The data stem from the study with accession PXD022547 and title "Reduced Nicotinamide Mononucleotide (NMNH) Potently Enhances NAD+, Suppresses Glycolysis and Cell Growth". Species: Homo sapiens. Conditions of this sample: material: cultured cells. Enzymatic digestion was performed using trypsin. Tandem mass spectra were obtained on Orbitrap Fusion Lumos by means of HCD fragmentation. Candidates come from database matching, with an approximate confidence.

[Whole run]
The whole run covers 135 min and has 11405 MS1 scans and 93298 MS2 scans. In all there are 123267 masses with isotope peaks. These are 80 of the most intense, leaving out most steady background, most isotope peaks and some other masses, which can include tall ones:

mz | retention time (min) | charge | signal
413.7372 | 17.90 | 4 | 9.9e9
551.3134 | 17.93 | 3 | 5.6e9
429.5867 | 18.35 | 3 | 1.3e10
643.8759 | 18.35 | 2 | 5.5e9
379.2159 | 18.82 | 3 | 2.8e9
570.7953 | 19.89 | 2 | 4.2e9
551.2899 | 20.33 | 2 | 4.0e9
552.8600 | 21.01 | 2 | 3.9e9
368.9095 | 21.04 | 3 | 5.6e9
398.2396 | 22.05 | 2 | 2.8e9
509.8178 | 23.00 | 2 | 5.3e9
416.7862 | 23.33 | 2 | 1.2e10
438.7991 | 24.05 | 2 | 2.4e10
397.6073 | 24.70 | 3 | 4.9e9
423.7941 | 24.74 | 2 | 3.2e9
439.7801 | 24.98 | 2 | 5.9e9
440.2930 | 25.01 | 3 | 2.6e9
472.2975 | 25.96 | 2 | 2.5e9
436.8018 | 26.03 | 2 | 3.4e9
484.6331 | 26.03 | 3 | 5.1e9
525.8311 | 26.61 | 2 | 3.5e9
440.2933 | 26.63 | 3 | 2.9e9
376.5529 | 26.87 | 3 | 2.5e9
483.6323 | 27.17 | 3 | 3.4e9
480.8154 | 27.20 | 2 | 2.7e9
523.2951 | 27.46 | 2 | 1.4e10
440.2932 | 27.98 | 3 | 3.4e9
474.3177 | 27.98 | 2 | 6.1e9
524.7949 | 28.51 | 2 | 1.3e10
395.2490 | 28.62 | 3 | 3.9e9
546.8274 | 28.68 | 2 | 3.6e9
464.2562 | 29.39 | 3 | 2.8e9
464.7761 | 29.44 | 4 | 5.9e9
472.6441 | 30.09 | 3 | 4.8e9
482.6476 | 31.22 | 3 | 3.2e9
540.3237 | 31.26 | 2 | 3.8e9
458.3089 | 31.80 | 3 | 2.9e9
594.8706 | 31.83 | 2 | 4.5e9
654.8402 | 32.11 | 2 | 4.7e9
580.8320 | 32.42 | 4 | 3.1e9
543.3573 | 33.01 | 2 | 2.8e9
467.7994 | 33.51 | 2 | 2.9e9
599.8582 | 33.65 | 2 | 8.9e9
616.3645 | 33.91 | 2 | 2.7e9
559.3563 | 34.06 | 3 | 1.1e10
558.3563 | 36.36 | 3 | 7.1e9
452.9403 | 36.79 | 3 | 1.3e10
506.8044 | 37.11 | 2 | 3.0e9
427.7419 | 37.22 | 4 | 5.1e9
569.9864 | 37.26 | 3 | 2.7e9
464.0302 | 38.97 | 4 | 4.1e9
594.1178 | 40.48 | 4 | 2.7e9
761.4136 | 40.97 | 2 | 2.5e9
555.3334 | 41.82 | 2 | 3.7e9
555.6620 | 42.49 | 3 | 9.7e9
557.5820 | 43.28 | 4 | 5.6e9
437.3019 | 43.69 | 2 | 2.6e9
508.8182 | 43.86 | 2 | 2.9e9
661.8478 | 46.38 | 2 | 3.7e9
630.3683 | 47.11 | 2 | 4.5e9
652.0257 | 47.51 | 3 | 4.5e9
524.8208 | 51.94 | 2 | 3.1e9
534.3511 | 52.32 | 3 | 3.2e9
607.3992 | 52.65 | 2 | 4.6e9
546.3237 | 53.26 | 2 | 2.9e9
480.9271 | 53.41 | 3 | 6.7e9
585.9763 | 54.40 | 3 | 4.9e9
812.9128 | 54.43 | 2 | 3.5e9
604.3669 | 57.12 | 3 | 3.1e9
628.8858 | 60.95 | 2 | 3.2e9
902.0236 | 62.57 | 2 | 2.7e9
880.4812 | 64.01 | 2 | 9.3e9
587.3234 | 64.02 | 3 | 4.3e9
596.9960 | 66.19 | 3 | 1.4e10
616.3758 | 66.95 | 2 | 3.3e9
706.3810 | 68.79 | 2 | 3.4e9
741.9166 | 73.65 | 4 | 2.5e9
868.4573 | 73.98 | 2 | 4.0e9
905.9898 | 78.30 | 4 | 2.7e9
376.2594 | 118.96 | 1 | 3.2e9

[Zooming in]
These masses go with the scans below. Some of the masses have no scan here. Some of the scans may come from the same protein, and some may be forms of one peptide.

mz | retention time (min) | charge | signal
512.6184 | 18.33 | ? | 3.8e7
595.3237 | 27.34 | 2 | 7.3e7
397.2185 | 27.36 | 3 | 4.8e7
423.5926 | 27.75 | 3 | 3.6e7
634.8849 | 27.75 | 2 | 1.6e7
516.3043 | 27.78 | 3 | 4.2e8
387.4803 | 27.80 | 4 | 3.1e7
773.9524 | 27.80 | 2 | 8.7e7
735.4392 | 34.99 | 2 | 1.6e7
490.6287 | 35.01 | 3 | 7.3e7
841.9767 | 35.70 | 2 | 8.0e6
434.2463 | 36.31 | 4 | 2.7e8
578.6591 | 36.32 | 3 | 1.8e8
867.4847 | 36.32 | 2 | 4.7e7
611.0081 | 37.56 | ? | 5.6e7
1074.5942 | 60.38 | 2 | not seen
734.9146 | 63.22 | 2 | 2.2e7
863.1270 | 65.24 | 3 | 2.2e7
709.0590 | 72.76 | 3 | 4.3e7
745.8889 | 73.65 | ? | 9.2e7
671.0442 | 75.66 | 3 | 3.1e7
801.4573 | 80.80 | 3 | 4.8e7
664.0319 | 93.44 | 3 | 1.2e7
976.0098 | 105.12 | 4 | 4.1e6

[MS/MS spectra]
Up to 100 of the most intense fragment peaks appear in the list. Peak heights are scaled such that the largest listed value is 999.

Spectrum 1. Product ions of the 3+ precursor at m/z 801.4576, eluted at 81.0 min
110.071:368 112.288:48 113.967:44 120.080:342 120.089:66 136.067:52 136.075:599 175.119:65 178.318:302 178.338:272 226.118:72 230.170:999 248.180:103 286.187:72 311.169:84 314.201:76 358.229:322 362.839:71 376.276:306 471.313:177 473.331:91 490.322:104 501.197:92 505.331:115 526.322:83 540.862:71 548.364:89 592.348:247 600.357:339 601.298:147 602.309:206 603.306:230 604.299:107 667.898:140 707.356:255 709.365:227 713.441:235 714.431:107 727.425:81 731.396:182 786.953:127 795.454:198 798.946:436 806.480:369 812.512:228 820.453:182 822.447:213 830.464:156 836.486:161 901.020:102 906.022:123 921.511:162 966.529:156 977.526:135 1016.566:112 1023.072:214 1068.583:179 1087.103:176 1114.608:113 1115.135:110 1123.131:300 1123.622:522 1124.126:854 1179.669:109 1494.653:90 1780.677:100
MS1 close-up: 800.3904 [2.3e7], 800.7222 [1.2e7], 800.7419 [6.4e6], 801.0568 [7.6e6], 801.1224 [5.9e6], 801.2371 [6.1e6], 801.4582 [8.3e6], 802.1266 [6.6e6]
Peak assignments: 376.276 [y1], 592.348 [y3], 806.480 [y5], 921.511 [y6], 1068.583 [y7], 786.953 [y9++], 836.486 [y10++], 901.020 [y11++], 966.529 [y12++], 1023.072 [y13++], 358.229 [b1], 471.313 [b2], 731.396 [b4], 830.464 [b5], 977.526 [b6], 667.898 [b7++], 798.946 [b9++], 906.022 [b11++], 795.454 [p-H2O+++], 120.080 [imm. F], 230.170 [whole tag]
Candidates:
- [TMT6plex]-QLMEVFK[TMT6plex]FDTISEK[TMT6plex], 99%
Source protein: Antithrombin-III (SERPINC1, P01008)

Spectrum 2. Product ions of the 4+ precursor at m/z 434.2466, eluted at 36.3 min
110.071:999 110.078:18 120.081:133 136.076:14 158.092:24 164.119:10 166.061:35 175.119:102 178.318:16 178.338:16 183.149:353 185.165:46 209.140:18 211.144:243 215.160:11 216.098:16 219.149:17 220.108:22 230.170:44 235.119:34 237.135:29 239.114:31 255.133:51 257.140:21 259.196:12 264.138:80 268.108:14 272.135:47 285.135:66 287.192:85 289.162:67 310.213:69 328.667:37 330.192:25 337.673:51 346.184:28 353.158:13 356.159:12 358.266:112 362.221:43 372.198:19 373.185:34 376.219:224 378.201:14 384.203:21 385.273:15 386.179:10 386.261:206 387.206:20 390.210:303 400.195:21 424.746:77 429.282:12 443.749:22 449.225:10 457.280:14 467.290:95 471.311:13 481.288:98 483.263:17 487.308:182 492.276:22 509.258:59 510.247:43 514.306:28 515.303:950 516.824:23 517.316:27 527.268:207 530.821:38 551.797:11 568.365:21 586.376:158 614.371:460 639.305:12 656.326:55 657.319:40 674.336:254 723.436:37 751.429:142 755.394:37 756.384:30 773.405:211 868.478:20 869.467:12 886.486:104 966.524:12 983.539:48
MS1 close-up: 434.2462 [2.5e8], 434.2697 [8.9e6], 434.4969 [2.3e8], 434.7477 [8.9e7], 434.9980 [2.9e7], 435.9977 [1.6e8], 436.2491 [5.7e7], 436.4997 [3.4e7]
Peak assignments: 175.119 [y1], 289.162 [y2], 390.210 [y3], 527.268 [y4], 264.138 [y4++], 674.336 [y5], 337.673 [y5++], 773.405 [y6], 387.206 [y6++], 886.486 [y7], 443.749 [y7++], 983.539 [y8], 492.276 [y8++], 483.263 [y12+++], 287.192 [b1], 386.261 [b2], 515.303 [b3], 614.371 [b4], 751.429 [b5], 376.219 [b5++], 424.746 [b6++], 481.288 [b7++], 530.821 [b8++], 158.092 [y1-NH3], 272.135 [y2-NH3], 372.198 [y3-H2O], 373.185 [y3-NH3], 509.258 [y4-H2O], 510.247 [y4-NH3], 255.133 [y4-H2O++], 656.326 [y5-H2O], 328.667 [y5-H2O++], 755.394 [y6-H2O], 756.384 [y6-NH3], 378.201 [y6-H2O++], 868.478 [y7-H2O], 869.467 [y7-NH3], 966.524 [y8-NH3], 551.797 [y9-H2O++], 259.196 [a1], 358.266 [a2], 487.308 [a3], 586.376 [a4], 723.436 [a5], 183.149 [int. PL-CO], 209.140 [int. VH-CO], 211.144 [int. PL], 216.098 [int. TN], 235.119 [int. HP], 237.135 [int. VH], 239.114 [int. HT], 257.140 [int. FH-CO], 285.135 [int. FH], 310.213 [int. PLV], 353.158 [int. HTN], 384.203 [int. VFH], 457.280 [int. PLVF], 110.071 [imm. H], 120.081 [imm. F], 230.170 [whole tag]
Candidates:
- [TMT6plex]-GVEVHPLVFHTNR, 99%
Source protein: GTP-binding nuclear protein Ran (RAN, P62826)

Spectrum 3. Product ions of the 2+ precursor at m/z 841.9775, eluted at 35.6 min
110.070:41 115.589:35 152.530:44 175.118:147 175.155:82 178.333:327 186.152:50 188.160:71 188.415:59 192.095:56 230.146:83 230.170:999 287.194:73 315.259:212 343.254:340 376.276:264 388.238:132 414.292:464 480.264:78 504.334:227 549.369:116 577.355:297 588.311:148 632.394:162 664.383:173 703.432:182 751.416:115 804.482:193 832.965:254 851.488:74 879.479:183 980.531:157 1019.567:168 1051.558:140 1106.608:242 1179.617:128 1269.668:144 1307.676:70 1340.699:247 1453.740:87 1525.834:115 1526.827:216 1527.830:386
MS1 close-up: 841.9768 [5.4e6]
Peak assignments: 376.276 [y1], 504.334 [y2], 632.394 [y3], 703.432 [y4], 804.482 [y5], 1019.567 [y7], 1106.608 [y8], 1269.668 [y9], 1340.699 [y10], 343.254 [b1], 414.292 [b2], 577.355 [b3], 664.383 [b4], 751.416 [b5], 879.479 [b6], 980.531 [b7], 1051.558 [b8], 1179.617 [b9], 1307.676 [b10], 315.259 [a1], 549.369 [a3], 851.488 [a6], 832.965 [p-H2O++], 230.170 [whole tag]
Candidates:
- [TMT6plex]-LAYSSQTAQQK[TMT6plex], 99%
Source protein: Kinesin-like protein KIF13A (KIF13A, Q9H1H9)

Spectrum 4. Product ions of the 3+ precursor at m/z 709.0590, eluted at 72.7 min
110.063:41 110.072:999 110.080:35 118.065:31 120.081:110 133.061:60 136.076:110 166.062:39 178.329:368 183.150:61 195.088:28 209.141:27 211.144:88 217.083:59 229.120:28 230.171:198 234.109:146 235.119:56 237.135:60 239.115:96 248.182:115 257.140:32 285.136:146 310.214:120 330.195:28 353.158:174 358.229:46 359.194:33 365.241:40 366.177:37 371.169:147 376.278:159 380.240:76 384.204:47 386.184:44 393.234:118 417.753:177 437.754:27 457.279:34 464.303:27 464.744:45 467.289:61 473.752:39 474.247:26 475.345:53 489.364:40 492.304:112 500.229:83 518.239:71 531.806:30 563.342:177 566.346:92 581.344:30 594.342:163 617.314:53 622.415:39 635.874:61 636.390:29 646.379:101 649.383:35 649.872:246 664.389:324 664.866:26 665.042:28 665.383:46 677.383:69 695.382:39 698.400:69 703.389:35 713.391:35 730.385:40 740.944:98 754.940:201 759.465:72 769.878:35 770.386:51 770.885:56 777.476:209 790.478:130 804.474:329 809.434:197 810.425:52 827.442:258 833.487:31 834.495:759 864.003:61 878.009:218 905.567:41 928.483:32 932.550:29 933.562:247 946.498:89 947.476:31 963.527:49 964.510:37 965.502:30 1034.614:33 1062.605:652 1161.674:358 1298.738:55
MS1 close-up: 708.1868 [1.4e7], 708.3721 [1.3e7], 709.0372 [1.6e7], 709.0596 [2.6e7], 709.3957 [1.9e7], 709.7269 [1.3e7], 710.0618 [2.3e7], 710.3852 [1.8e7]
Peak assignments: 133.061 [y1], 234.109 [y2], 371.169 [y3], 518.239 [y4], 617.314 [y5], 730.385 [y6], 827.442 [y7], 964.510 [y8], 393.234 [b1], 492.304 [b2], 563.342 [b3], 664.389 [b4], 777.476 [b5], 834.495 [b6], 933.562 [b7], 1062.605 [b8], 1161.674 [b9], 1298.738 [b10], 649.872 [b10++], 698.400 [b11++], 754.940 [b12++], 804.474 [b13++], 878.009 [b14++], 217.083 [y2-NH3], 353.158 [y3-H2O], 500.229 [y4-H2O], 809.434 [y7-H2O], 810.425 [y7-NH3], 946.498 [y8-H2O], 947.476 [y8-NH3], 473.752 [y8-H2O++], 474.247 [y8-NH3++], 646.379 [b4-H2O], 759.465 [b5-H2O], 365.241 [a1], 464.303 [a2], 636.390 [a4], 905.567 [a7], 1034.614 [a8], 703.389 [p-NH3+++], 183.150 [int. PL-CO], 209.141 [int. VH-CO], 211.144 [int. PL], 229.120 [int. VE], 235.119 [int. HP], 237.135 [int. VH], 239.115 [int. HT], 257.140 [int. FH-CO], 285.136 [int. FH], 310.214 [int. PLV], 366.177 [int. EVH], 384.204 [int. VFH], 386.184 [int. FHT], 457.279 [int. PLVF], 594.342 [int. PLVFH], 110.072 [imm. H], 120.081 [imm. F], 136.076 [imm. Y], 230.171 [whole tag]
Candidates:
- [TMT6plex]-YVATLGVEVHPLVFHTN, 99%
Source protein: GTP-binding nuclear protein Ran (RAN, P62826)

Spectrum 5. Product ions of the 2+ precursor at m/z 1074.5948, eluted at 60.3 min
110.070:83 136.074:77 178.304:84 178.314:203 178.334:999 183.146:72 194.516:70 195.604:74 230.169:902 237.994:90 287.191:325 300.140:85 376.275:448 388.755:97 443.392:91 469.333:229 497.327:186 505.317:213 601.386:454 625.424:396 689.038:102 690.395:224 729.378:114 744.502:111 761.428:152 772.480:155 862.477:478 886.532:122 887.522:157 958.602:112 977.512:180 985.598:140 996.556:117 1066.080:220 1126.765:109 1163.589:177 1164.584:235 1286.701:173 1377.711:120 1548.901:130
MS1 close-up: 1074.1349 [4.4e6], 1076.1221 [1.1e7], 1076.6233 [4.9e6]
Peak assignments: 376.275 [y1], 505.317 [y2], 690.395 [y4], 761.428 [y5], 862.477 [y6], 977.512 [y7], 1163.589 [y8], 625.424 [b4], 772.480 [b5], 886.532 [b6], 985.598 [b7], 1286.701 [b9], 1066.080 [p-NH3++], 230.169 [whole tag], 1164.584 [y8 M+1]
Candidates:
- GPIK[TMT6plex]FNVWDTAGQEK[TMT6plex], 99%
Source protein: GTP-binding nuclear protein Ran (RAN, P62826)

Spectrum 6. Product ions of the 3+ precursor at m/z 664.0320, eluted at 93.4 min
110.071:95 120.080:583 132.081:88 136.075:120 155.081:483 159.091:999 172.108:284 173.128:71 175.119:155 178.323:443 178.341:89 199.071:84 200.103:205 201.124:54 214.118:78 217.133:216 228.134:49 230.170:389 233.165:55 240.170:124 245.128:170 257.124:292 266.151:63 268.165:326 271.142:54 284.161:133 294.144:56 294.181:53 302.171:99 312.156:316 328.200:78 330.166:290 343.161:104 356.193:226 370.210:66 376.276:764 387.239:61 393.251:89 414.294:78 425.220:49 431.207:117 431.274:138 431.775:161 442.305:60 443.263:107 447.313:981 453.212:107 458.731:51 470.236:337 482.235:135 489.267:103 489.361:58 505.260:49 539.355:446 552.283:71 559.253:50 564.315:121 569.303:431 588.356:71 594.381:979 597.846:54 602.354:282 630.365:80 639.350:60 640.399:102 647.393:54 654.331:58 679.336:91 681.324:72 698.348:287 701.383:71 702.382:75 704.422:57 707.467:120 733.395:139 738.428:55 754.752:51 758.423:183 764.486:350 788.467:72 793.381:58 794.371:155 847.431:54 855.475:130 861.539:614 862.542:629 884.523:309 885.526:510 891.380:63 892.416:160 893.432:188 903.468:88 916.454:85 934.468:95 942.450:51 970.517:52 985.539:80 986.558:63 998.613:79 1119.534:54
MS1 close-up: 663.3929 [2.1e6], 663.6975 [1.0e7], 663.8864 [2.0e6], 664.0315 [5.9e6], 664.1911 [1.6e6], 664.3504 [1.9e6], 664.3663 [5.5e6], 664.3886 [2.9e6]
Peak assignments: none made
Candidates: none found

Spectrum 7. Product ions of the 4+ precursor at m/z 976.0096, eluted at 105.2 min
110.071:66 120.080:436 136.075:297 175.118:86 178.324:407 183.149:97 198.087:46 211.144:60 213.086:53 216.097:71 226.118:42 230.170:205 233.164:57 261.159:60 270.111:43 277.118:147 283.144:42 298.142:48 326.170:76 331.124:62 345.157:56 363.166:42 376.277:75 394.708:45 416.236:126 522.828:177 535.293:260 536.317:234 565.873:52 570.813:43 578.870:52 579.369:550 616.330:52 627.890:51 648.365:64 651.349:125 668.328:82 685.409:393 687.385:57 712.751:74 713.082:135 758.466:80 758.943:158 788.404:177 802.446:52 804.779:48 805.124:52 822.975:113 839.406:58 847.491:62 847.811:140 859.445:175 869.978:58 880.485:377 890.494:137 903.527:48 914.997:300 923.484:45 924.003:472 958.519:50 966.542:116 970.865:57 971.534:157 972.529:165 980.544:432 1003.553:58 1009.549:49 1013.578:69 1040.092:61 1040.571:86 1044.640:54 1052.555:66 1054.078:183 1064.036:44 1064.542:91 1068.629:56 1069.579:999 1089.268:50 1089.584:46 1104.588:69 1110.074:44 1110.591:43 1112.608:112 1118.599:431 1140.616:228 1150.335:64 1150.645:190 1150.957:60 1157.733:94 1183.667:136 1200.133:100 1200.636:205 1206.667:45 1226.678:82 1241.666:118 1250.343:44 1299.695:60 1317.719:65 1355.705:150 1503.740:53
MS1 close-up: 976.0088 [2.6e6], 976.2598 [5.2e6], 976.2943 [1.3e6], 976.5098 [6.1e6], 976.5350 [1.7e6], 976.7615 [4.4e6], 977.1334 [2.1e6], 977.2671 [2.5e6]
Peak assignments: 175.118 [y1], 536.317 [y4], 651.349 [y5], 788.404 [y6], 394.708 [y6++], 859.445 [y7], 972.529 [y8], 1069.579 [y9], 535.293 [y9++], 1140.616 [y10], 570.813 [y10++], 1241.666 [y11], 1355.705 [y12], 416.236 [b2], 687.385 [b5], 1044.640 [b6], 522.828 [b6++], 1157.733 [b7], 579.369 [b7++], 627.890 [b8++], 685.409 [b9++], 758.943 [b10++], 822.975 [b11++], 880.485 [b12++], 924.003 [b13++], 980.544 [b14++], 1054.078 [b15++], 1118.599 [b16++], 1200.133 [b17++], 1052.555 [y9-NH3], 914.997 [b13-H2O++], 971.534 [b14-H2O++], 1110.074 [b16-NH3++], 183.149 [int. LP-CO], 198.087 [int. NT-H2O], 211.144 [int. LP], 213.086 [int. PD], 216.097 [int. NT], 233.164 [int. IF-CO], 261.159 [int. IF], 277.118 [int. FE], 326.170 [int. LPD], 331.124 [int. QDS], 345.157 [int. FNT-H2O], 363.166 [int. FNT], 110.071 [imm. H], 120.080 [imm. F], 136.075 [imm. Y], 230.170 [whole tag], 1200.636 [b17++ M+1]
Candidates:
- [TMT6plex]-ADTGLK[TMT6plex]LPDFQDSIFEYFNTAPLAHDLTFR, 99%
Source protein: Serine/threonine-protein kinase MRCK beta (CDC42BPB, Q9Y5S2)

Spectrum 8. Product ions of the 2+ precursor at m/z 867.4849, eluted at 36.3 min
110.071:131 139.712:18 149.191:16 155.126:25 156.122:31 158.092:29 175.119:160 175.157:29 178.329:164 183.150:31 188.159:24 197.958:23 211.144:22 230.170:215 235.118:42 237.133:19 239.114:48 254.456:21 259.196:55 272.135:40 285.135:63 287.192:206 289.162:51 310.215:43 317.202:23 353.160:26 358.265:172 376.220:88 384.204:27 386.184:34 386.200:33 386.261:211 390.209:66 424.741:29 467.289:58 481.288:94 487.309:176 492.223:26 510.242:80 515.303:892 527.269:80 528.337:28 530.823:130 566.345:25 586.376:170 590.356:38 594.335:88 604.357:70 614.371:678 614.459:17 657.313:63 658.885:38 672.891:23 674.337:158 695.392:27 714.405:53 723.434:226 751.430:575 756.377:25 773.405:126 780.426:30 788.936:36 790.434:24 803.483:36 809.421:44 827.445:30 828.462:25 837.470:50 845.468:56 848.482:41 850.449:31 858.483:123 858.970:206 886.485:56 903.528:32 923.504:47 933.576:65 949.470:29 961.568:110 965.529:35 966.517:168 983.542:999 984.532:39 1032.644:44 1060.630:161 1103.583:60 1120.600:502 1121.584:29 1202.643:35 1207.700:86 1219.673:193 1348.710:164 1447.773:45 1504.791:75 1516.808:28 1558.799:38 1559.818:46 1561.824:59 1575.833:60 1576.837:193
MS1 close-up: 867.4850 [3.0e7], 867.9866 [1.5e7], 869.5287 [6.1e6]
Same neutral mass as scan 2, at another charge and at about the same time. The peaks in common include that scan's y1, y2, y3, y4, y5, y6, y7 and y8.
Peak assignments: 175.119 [y1], 289.162 [y2], 390.209 [y3], 527.269 [y4], 674.337 [y5], 773.405 [y6], 886.485 [y7], 983.542 [y8], 1120.600 [y9], 1219.673 [y10], 1348.710 [y11], 1447.773 [y12], 287.192 [b1], 386.261 [b2], 515.303 [b3], 614.371 [b4], 751.430 [b5], 848.482 [b6], 424.741 [b6++], 961.568 [b7], 481.288 [b7++], 1060.630 [b8], 530.823 [b8++], 1207.700 [b9], 604.357 [b9++], 672.891 [b10++], 780.426 [b12++], 158.092 [y1-NH3], 272.135 [y2-NH3], 510.242 [y4-NH3], 657.313 [y5-NH3], 756.377 [y6-NH3], 965.529 [y8-H2O], 966.517 [y8-NH3], 1103.583 [y9-NH3], 1202.643 [y10-NH3], 714.405 [b11-H2O++], 259.196 [a1], 358.265 [a2], 487.309 [a3], 586.376 [a4], 723.434 [a5], 933.576 [a7], 1032.644 [a8], 858.483 [p-H2O++], 858.970 [p-NH3++], 183.150 [int. PL-CO], 211.144 [int. PL], 235.118 [int. HP], 237.133 [int. VH], 239.114 [int. HT], 285.135 [int. FH], 310.215 [int. PLV], 384.204 [int. VFH], 386.184 [int. FHT], 695.392 [int. PLVFHT], 110.071 [imm. H], 230.170 [whole tag]
Candidates:
- [TMT6plex]-GVEVHPLVFHTNR, 99%
Source protein: GTP-binding nuclear protein Ran (RAN, P62826)

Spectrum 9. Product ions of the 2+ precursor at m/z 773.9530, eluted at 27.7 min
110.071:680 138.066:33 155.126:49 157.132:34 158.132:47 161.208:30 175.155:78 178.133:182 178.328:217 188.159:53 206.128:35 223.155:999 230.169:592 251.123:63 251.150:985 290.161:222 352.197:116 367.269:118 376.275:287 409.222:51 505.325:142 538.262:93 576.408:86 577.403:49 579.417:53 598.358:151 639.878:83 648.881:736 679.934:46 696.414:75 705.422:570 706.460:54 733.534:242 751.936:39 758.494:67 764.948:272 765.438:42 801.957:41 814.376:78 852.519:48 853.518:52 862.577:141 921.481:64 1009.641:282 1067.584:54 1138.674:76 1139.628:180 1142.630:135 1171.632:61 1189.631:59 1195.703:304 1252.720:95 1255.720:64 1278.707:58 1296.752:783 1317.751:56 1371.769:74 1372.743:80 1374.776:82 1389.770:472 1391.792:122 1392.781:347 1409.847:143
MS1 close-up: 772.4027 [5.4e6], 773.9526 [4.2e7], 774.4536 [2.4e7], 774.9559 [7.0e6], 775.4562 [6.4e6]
Peak assignments: 376.275 [y1], 733.534 [y2], 862.577 [y3], 1009.641 [y4], 505.325 [y4++], 1138.674 [y5], 1195.703 [y6], 598.358 [y6++], 1296.752 [y7], 648.881 [y7++], 1409.847 [y8], 705.422 [y8++], 251.150 [b2], 352.197 [b3], 409.222 [b4], 538.262 [b5], 814.376 [b7], 1171.632 [b8], 639.878 [y7-H2O++], 696.414 [y8-H2O++], 223.155 [a2], 764.948 [p-H2O++], 765.438 [p-NH3++], 110.071 [imm. H], 230.169 [whole tag]
Candidates:
- HLTGEFEK[TMT6plex]K[TMT6plex], 99%
Source protein: GTP-binding nuclear protein Ran (RAN, P62826)

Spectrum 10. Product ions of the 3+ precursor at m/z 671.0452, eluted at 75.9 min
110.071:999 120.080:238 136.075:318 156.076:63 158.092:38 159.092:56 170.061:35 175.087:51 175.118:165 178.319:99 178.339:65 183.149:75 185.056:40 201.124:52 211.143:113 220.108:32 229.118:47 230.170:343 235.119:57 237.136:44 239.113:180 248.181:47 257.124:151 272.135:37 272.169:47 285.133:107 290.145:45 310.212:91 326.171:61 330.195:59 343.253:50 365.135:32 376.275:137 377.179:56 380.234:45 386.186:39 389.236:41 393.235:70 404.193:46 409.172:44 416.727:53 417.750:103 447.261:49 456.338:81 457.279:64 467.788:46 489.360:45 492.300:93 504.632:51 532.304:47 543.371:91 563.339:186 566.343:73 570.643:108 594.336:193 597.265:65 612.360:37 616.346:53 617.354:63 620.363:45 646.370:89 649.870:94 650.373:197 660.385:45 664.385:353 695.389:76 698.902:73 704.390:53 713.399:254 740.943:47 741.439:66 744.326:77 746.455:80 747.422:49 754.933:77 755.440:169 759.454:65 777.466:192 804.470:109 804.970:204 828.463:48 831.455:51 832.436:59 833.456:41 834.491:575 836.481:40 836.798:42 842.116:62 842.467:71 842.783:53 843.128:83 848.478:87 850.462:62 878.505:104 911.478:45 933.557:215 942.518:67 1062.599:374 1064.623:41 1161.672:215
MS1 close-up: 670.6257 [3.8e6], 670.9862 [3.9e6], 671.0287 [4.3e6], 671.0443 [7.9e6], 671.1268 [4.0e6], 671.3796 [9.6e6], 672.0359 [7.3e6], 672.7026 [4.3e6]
Against scan 4, this peptide measures about 114.04 Da lighter. Shared peaks include scan 4's b5, b6, b7, b8, b9, b10++, b12++ and b13++. Shifted by that mass: that scan's y3 to 257.124 (y2 here), y4 to 404.193 (y3 here), y6 to 616.346 (y5 here), y7 to 713.399 (y6 here), y8 to 850.462 (y7 here).
Peak assignments: 257.124 [y2], 404.193 [y3], 616.346 [y5], 713.399 [y6], 850.462 [y7], 393.235 [b1], 492.300 [b2], 563.339 [b3], 664.385 [b4], 777.466 [b5], 834.491 [b6], 933.557 [b7], 1062.599 [b8], 1161.672 [b9], 649.870 [b10++], 754.933 [b12++], 804.470 [b13++], 239.113 [y2-H2O], 386.186 [y3-H2O], 695.389 [y6-H2O], 832.436 [y7-H2O], 416.727 [y7-H2O++], 646.370 [b4-H2O], 759.454 [b5-H2O], 183.149 [int. PL-CO], 201.124 [int. VE-CO], 211.143 [int. PL], 229.118 [int. VE], 235.119 [int. HP], 237.136 [int. VH], 285.133 [int. FH], 310.212 [int. PLV], 457.279 [int. PLVF], 594.336 [int. PLVFH], 110.071 [imm. H], 120.080 [imm. F], 136.075 [imm. Y], 230.170 [whole tag], 804.970 [b13++ M+1]
Candidates:
- [TMT6plex]-YVATLGVEVHPLVFHT, 99%
Source protein: GTP-binding nuclear protein Ran (RAN, P62826)

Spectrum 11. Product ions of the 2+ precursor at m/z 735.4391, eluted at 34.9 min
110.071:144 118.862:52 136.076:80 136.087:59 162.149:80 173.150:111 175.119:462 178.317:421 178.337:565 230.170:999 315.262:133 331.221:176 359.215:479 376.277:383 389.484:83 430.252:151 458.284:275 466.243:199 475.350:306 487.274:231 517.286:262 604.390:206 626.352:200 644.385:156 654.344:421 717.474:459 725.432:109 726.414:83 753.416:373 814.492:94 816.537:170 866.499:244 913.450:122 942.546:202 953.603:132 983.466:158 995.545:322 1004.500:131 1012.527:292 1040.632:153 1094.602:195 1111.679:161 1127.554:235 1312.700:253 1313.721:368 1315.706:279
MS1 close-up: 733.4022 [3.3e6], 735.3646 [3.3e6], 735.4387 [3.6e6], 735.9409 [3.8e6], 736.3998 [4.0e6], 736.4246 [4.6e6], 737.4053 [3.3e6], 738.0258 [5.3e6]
Peak assignments: 376.277 [y1], 475.350 [y2], 604.390 [y3], 717.474 [y4], 816.537 [y5], 953.603 [y6], 1040.632 [y7], 1111.679 [y8], 359.215 [b1], 430.252 [b2], 517.286 [b3], 654.344 [b4], 753.416 [b5], 866.499 [b6], 995.545 [b7], 1094.602 [b8], 331.221 [a1], 626.352 [a4], 110.071 [imm. H], 230.170 [whole tag]
Candidates:
- [TMT6plex]-EASHVLEVK[TMT6plex], 99%
Source protein: Serine/threonine-protein kinase MRCK beta (CDC42BPB, Q9Y5S2)

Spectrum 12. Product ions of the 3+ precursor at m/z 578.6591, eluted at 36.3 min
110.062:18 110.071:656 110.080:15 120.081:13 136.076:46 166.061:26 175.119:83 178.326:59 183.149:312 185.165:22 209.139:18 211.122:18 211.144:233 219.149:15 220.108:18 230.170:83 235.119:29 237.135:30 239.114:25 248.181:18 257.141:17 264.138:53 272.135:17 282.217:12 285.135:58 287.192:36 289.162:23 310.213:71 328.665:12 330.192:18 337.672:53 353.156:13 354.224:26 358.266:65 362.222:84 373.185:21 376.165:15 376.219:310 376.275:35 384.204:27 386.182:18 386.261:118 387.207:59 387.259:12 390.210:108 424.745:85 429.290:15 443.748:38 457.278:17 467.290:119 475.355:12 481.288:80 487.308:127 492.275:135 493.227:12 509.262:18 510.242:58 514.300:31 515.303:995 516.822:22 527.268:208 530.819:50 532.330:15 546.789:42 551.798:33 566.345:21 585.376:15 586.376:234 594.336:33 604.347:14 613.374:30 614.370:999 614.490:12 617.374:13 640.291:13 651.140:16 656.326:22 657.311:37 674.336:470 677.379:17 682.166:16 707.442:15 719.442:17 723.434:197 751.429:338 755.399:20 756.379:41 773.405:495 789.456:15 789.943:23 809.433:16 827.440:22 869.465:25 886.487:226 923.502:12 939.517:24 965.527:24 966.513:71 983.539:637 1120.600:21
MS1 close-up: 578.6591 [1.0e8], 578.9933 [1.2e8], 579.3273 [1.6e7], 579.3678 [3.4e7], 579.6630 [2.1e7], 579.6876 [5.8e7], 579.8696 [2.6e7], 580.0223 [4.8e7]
Same neutral mass as scan 8, at another charge and at about the same time. Recurring here: scan 8's y2, y3, y4, y5, y6, y7, y8 and y9.
Peak assignments: 175.119 [y1], 289.162 [y2], 390.210 [y3], 527.268 [y4], 264.138 [y4++], 674.336 [y5], 337.672 [y5++], 773.405 [y6], 387.207 [y6++], 886.487 [y7], 443.748 [y7++], 983.539 [y8], 492.275 [y8++], 1120.600 [y9], 287.192 [b1], 386.261 [b2], 515.303 [b3], 614.370 [b4], 751.429 [b5], 376.219 [b5++], 424.745 [b6++], 481.288 [b7++], 530.819 [b8++], 272.135 [y2-NH3], 373.185 [y3-NH3], 509.262 [y4-H2O], 510.242 [y4-NH3], 656.326 [y5-H2O], 657.311 [y5-NH3], 328.665 [y5-H2O++], 755.399 [y6-H2O], 756.379 [y6-NH3], 869.465 [y7-NH3], 965.527 [y8-H2O], 966.513 [y8-NH3], 551.798 [y9-H2O++], 358.266 [a2], 487.308 [a3], 586.376 [a4], 723.434 [a5], 183.149 [int. PL-CO], 209.139 [int. VH-CO], 211.144 [int. PL], 235.119 [int. HP], 237.135 [int. VH], 239.114 [int. HT], 257.141 [int. FH-CO], 285.135 [int. FH], 310.213 [int. PLV], 353.156 [int. HTN], 384.204 [int. VFH], 386.182 [int. FHT], 457.278 [int. PLVF], 594.336 [int. PLVFH], 110.071 [imm. H], 120.081 [imm. F], 230.170 [whole tag]
Candidates:
- [TMT6plex]-GVEVHPLVFHTNR, 99%
Source protein: GTP-binding nuclear protein Ran (RAN, P62826)

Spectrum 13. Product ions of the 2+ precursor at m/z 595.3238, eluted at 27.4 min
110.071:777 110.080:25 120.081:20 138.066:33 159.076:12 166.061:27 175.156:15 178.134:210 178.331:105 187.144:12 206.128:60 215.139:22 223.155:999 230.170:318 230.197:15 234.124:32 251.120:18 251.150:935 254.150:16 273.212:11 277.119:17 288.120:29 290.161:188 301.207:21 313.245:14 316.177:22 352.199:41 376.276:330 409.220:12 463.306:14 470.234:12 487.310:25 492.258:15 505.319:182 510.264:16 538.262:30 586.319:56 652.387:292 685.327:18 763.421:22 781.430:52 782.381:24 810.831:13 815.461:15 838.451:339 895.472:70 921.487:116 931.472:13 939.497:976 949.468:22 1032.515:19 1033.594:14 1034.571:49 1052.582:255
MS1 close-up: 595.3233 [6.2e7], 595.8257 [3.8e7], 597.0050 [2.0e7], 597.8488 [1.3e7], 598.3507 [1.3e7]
Compared with scan 9, the neutral mass is about 357.26 Da lighter. Recurring here: scan 9's b2, b3, b4, b5 and y1. Moved by the same mass: scan 9's y3 to 505.319 (y2 here), y4 to 652.387 (y3 here), y5 to 781.430 (y4 here), y6 to 838.451 (y5 here), y7 to 939.497 (y6 here).
Peak assignments: 376.276 [y1], 505.319 [y2], 652.387 [y3], 781.430 [y4], 838.451 [y5], 939.497 [y6], 1052.582 [y7], 251.150 [b2], 352.199 [b3], 409.220 [b4], 538.262 [b5], 685.327 [b6], 487.310 [y2-H2O], 763.421 [y4-H2O], 921.487 [y6-H2O], 1034.571 [y7-H2O], 223.155 [a2], 510.264 [a5], 586.319 [p-H2O++], 159.076 [int. TG], 187.144 [int. LT-CO], 215.139 [int. LT], 277.119 [int. EF], 288.120 [int. TGE], 110.071 [imm. H], 120.081 [imm. F], 230.170 [whole tag]
Candidates:
- HLTGEFEK[TMT6plex], 99%
Source protein: GTP-binding nuclear protein Ran (RAN, P62826)

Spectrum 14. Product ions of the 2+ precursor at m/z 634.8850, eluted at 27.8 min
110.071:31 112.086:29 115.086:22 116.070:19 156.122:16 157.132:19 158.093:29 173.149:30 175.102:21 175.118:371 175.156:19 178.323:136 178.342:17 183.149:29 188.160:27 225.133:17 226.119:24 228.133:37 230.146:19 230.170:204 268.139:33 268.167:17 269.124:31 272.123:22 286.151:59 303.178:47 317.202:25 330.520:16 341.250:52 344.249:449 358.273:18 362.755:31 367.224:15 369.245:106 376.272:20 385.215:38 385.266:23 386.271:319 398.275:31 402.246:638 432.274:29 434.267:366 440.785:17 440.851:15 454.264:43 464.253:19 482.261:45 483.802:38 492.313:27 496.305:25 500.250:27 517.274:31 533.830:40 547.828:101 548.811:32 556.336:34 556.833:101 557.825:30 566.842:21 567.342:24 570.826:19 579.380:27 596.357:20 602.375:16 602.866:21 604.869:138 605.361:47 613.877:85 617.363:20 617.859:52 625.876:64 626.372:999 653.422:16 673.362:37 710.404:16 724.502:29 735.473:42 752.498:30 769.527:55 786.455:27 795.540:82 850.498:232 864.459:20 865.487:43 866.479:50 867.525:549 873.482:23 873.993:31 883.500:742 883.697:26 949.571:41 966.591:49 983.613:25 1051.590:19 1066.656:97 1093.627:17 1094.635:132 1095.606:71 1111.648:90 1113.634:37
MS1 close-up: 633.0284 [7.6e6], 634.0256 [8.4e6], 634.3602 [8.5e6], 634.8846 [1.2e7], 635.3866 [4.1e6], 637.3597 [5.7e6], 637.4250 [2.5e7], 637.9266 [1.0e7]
Peak assignments: 175.118 [y1], 303.178 [y2], 402.246 [y3], 517.274 [y4], 673.362 [y6], 786.455 [y7], 883.500 [y8], 386.271 [b1], 653.422 [b4], 752.498 [b5], 867.525 [b6], 434.267 [b6++], 966.591 [b7], 483.802 [b7++], 547.828 [b8++], 158.093 [y1-NH3], 286.151 [y2-NH3], 385.215 [y3-NH3], 500.250 [y4-NH3], 865.487 [y8-H2O], 866.479 [y8-NH3], 579.380 [b3-NH3], 735.473 [b5-NH3], 850.498 [b6-NH3], 949.571 [b7-NH3], 358.273 [a1], 724.502 [a5], 625.876 [p-H2O++], 626.372 [p-NH3++], 228.133 [int. VQ], 268.167 [int. PLG], 272.123 [int. GVD], 482.261 [int. PLGVD], 112.086 [imm. R-NH3], 230.170 [whole tag]
Candidates:
- [TMT6plex]-RPLGVDVQR, 99%
Source protein: Serine/threonine-protein kinase MRCK beta (CDC42BPB, Q9Y5S2)

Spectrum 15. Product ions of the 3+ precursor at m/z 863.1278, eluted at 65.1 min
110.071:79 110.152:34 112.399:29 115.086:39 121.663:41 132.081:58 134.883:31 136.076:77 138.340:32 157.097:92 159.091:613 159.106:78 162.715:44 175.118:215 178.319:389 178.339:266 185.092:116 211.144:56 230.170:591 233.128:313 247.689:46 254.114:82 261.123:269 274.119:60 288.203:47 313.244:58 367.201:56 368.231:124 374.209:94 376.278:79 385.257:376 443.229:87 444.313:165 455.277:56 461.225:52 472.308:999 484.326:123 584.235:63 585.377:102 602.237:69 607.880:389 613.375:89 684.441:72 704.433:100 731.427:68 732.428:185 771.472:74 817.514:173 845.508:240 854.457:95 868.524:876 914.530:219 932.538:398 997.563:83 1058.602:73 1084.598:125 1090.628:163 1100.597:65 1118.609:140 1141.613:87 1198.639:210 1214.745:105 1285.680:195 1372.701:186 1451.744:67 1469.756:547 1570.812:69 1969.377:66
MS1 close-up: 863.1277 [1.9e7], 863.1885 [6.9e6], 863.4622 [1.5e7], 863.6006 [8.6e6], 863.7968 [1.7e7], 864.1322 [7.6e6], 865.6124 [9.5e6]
Peak assignments: 175.118 [y1], 288.203 [y2], 385.257 [y3], 484.326 [y4], 585.377 [y5], 684.441 [y6], 771.472 [y7], 868.524 [y8], 997.563 [y9], 1084.598 [y10], 1141.613 [y11], 1198.639 [y12], 1285.680 [y13], 1372.701 [y14], 1469.756 [y15], 472.308 [b2], 732.428 [b4], 845.508 [b5], 932.538 [b6], 1118.609 [b7], 368.231 [y3-NH3], 1451.744 [y15-H2O], 455.277 [b2-NH3], 914.530 [b6-H2O], 1100.597 [b7-H2O], 444.313 [a2], 704.433 [a4], 817.514 [a5], 1090.628 [a7], 157.097 [int. PS-CO], 185.092 [int. PS], 211.144 [int. PL], 233.128 [int. PY-CO], 261.123 [int. PY], 274.119 [int. SW], 374.209 [int. PYI], 136.076 [imm. Y], 159.091 [imm. W], 230.170 [whole tag]
Candidates:
- NK[TMT6plex]PYISWPSSGGSEPSVTVPLR, 99%
Source protein: Serine/threonine-protein kinase MRCK beta (CDC42BPB, Q9Y5S2)

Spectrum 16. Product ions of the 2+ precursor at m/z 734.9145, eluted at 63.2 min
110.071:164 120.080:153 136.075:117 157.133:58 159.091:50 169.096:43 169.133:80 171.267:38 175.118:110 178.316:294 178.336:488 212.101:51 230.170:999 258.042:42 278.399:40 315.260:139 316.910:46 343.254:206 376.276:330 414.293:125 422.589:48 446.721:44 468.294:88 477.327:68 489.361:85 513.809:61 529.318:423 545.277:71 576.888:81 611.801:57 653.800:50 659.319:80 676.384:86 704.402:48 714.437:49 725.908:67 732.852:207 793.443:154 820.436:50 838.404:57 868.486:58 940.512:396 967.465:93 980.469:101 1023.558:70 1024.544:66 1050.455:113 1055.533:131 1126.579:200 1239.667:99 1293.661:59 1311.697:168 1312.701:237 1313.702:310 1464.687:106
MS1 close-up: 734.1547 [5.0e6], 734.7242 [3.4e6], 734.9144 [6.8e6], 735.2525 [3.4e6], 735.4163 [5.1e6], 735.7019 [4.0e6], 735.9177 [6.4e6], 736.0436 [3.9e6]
Peak assignments: 376.276 [y1], 489.361 [y2], 793.443 [y5], 940.512 [y6], 1055.533 [y7], 1126.579 [y8], 343.254 [b1], 414.293 [b2], 529.318 [b3], 676.384 [b4], 820.436 [b6], 980.469 [b7], 315.260 [a1], 725.908 [p-H2O++], 120.080 [imm. F], 230.170 [whole tag]
Candidates:
- [TMT6plex]-LADFGSC[Carbamidomethyl]LK[TMT6plex], 99%
Source protein: Serine/threonine-protein kinase MRCK beta (CDC42BPB, Q9Y5S2) (or a close relative)

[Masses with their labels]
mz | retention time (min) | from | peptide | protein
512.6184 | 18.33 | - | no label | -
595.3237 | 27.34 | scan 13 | HLTGEFEK[TMT6plex] | RAN
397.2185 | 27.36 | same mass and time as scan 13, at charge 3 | HLTGEFEK[TMT6plex] | RAN
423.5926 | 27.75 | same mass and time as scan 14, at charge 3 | [TMT6plex]-RPLGVDVQR | CDC42BPB
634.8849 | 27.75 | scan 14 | [TMT6plex]-RPLGVDVQR | CDC42BPB
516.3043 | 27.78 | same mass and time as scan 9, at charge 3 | HLTGEFEK[TMT6plex]K[TMT6plex] | RAN
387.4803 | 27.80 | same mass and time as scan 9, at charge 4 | HLTGEFEK[TMT6plex]K[TMT6plex] | RAN
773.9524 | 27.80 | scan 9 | HLTGEFEK[TMT6plex]K[TMT6plex] | RAN
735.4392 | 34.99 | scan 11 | [TMT6plex]-EASHVLEVK[TMT6plex] | CDC42BPB
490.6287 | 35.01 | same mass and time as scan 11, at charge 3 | [TMT6plex]-EASHVLEVK[TMT6plex] | CDC42BPB
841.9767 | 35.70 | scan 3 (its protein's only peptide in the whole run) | [TMT6plex]-LAYSSQTAQQK[TMT6plex] | KIF13A (rests on one peptide)
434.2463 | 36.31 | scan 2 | [TMT6plex]-GVEVHPLVFHTNR | RAN
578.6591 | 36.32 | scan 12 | [TMT6plex]-GVEVHPLVFHTNR | RAN
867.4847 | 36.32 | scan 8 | [TMT6plex]-GVEVHPLVFHTNR | RAN
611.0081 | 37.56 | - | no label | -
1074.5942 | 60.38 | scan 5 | GPIK[TMT6plex]FNVWDTAGQEK[TMT6plex] | RAN
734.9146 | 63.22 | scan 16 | [TMT6plex]-LADFGSC[Carbamidomethyl]LK[TMT6plex] | CDC42BPB (or a close relative)
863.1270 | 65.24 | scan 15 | NK[TMT6plex]PYISWPSSGGSEPSVTVPLR | CDC42BPB
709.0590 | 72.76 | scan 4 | [TMT6plex]-YVATLGVEVHPLVFHTN | RAN
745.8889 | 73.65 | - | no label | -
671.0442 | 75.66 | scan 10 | [TMT6plex]-YVATLGVEVHPLVFHT | RAN
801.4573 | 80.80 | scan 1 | [TMT6plex]-QLMEVFK[TMT6plex]FDTISEK[TMT6plex] | SERPINC1
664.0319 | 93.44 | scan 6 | no label | -
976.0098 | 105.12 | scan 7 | [TMT6plex]-ADTGLK[TMT6plex]LPDFQDSIFEYFNTAPLAHDLTFR | CDC42BPB

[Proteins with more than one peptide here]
- Scans 2, 4, 5, 8, 9, 10, 12 and 13: 6 peptides of GTP-binding nuclear protein Ran (RAN, P62826). These scans cover residues 30-71 of its 216 residues.
- Scans 7, 11, 14, 15 and 16: 5 peptides of Serine/threonine-protein kinase MRCK beta (CDC42BPB, Q9Y5S2). These scans cover residues 216-224, 705-713, 938-967, 1084-1092 and 1635-1656 of its 1711 residues. 1 of the peptides could also come from a close relative.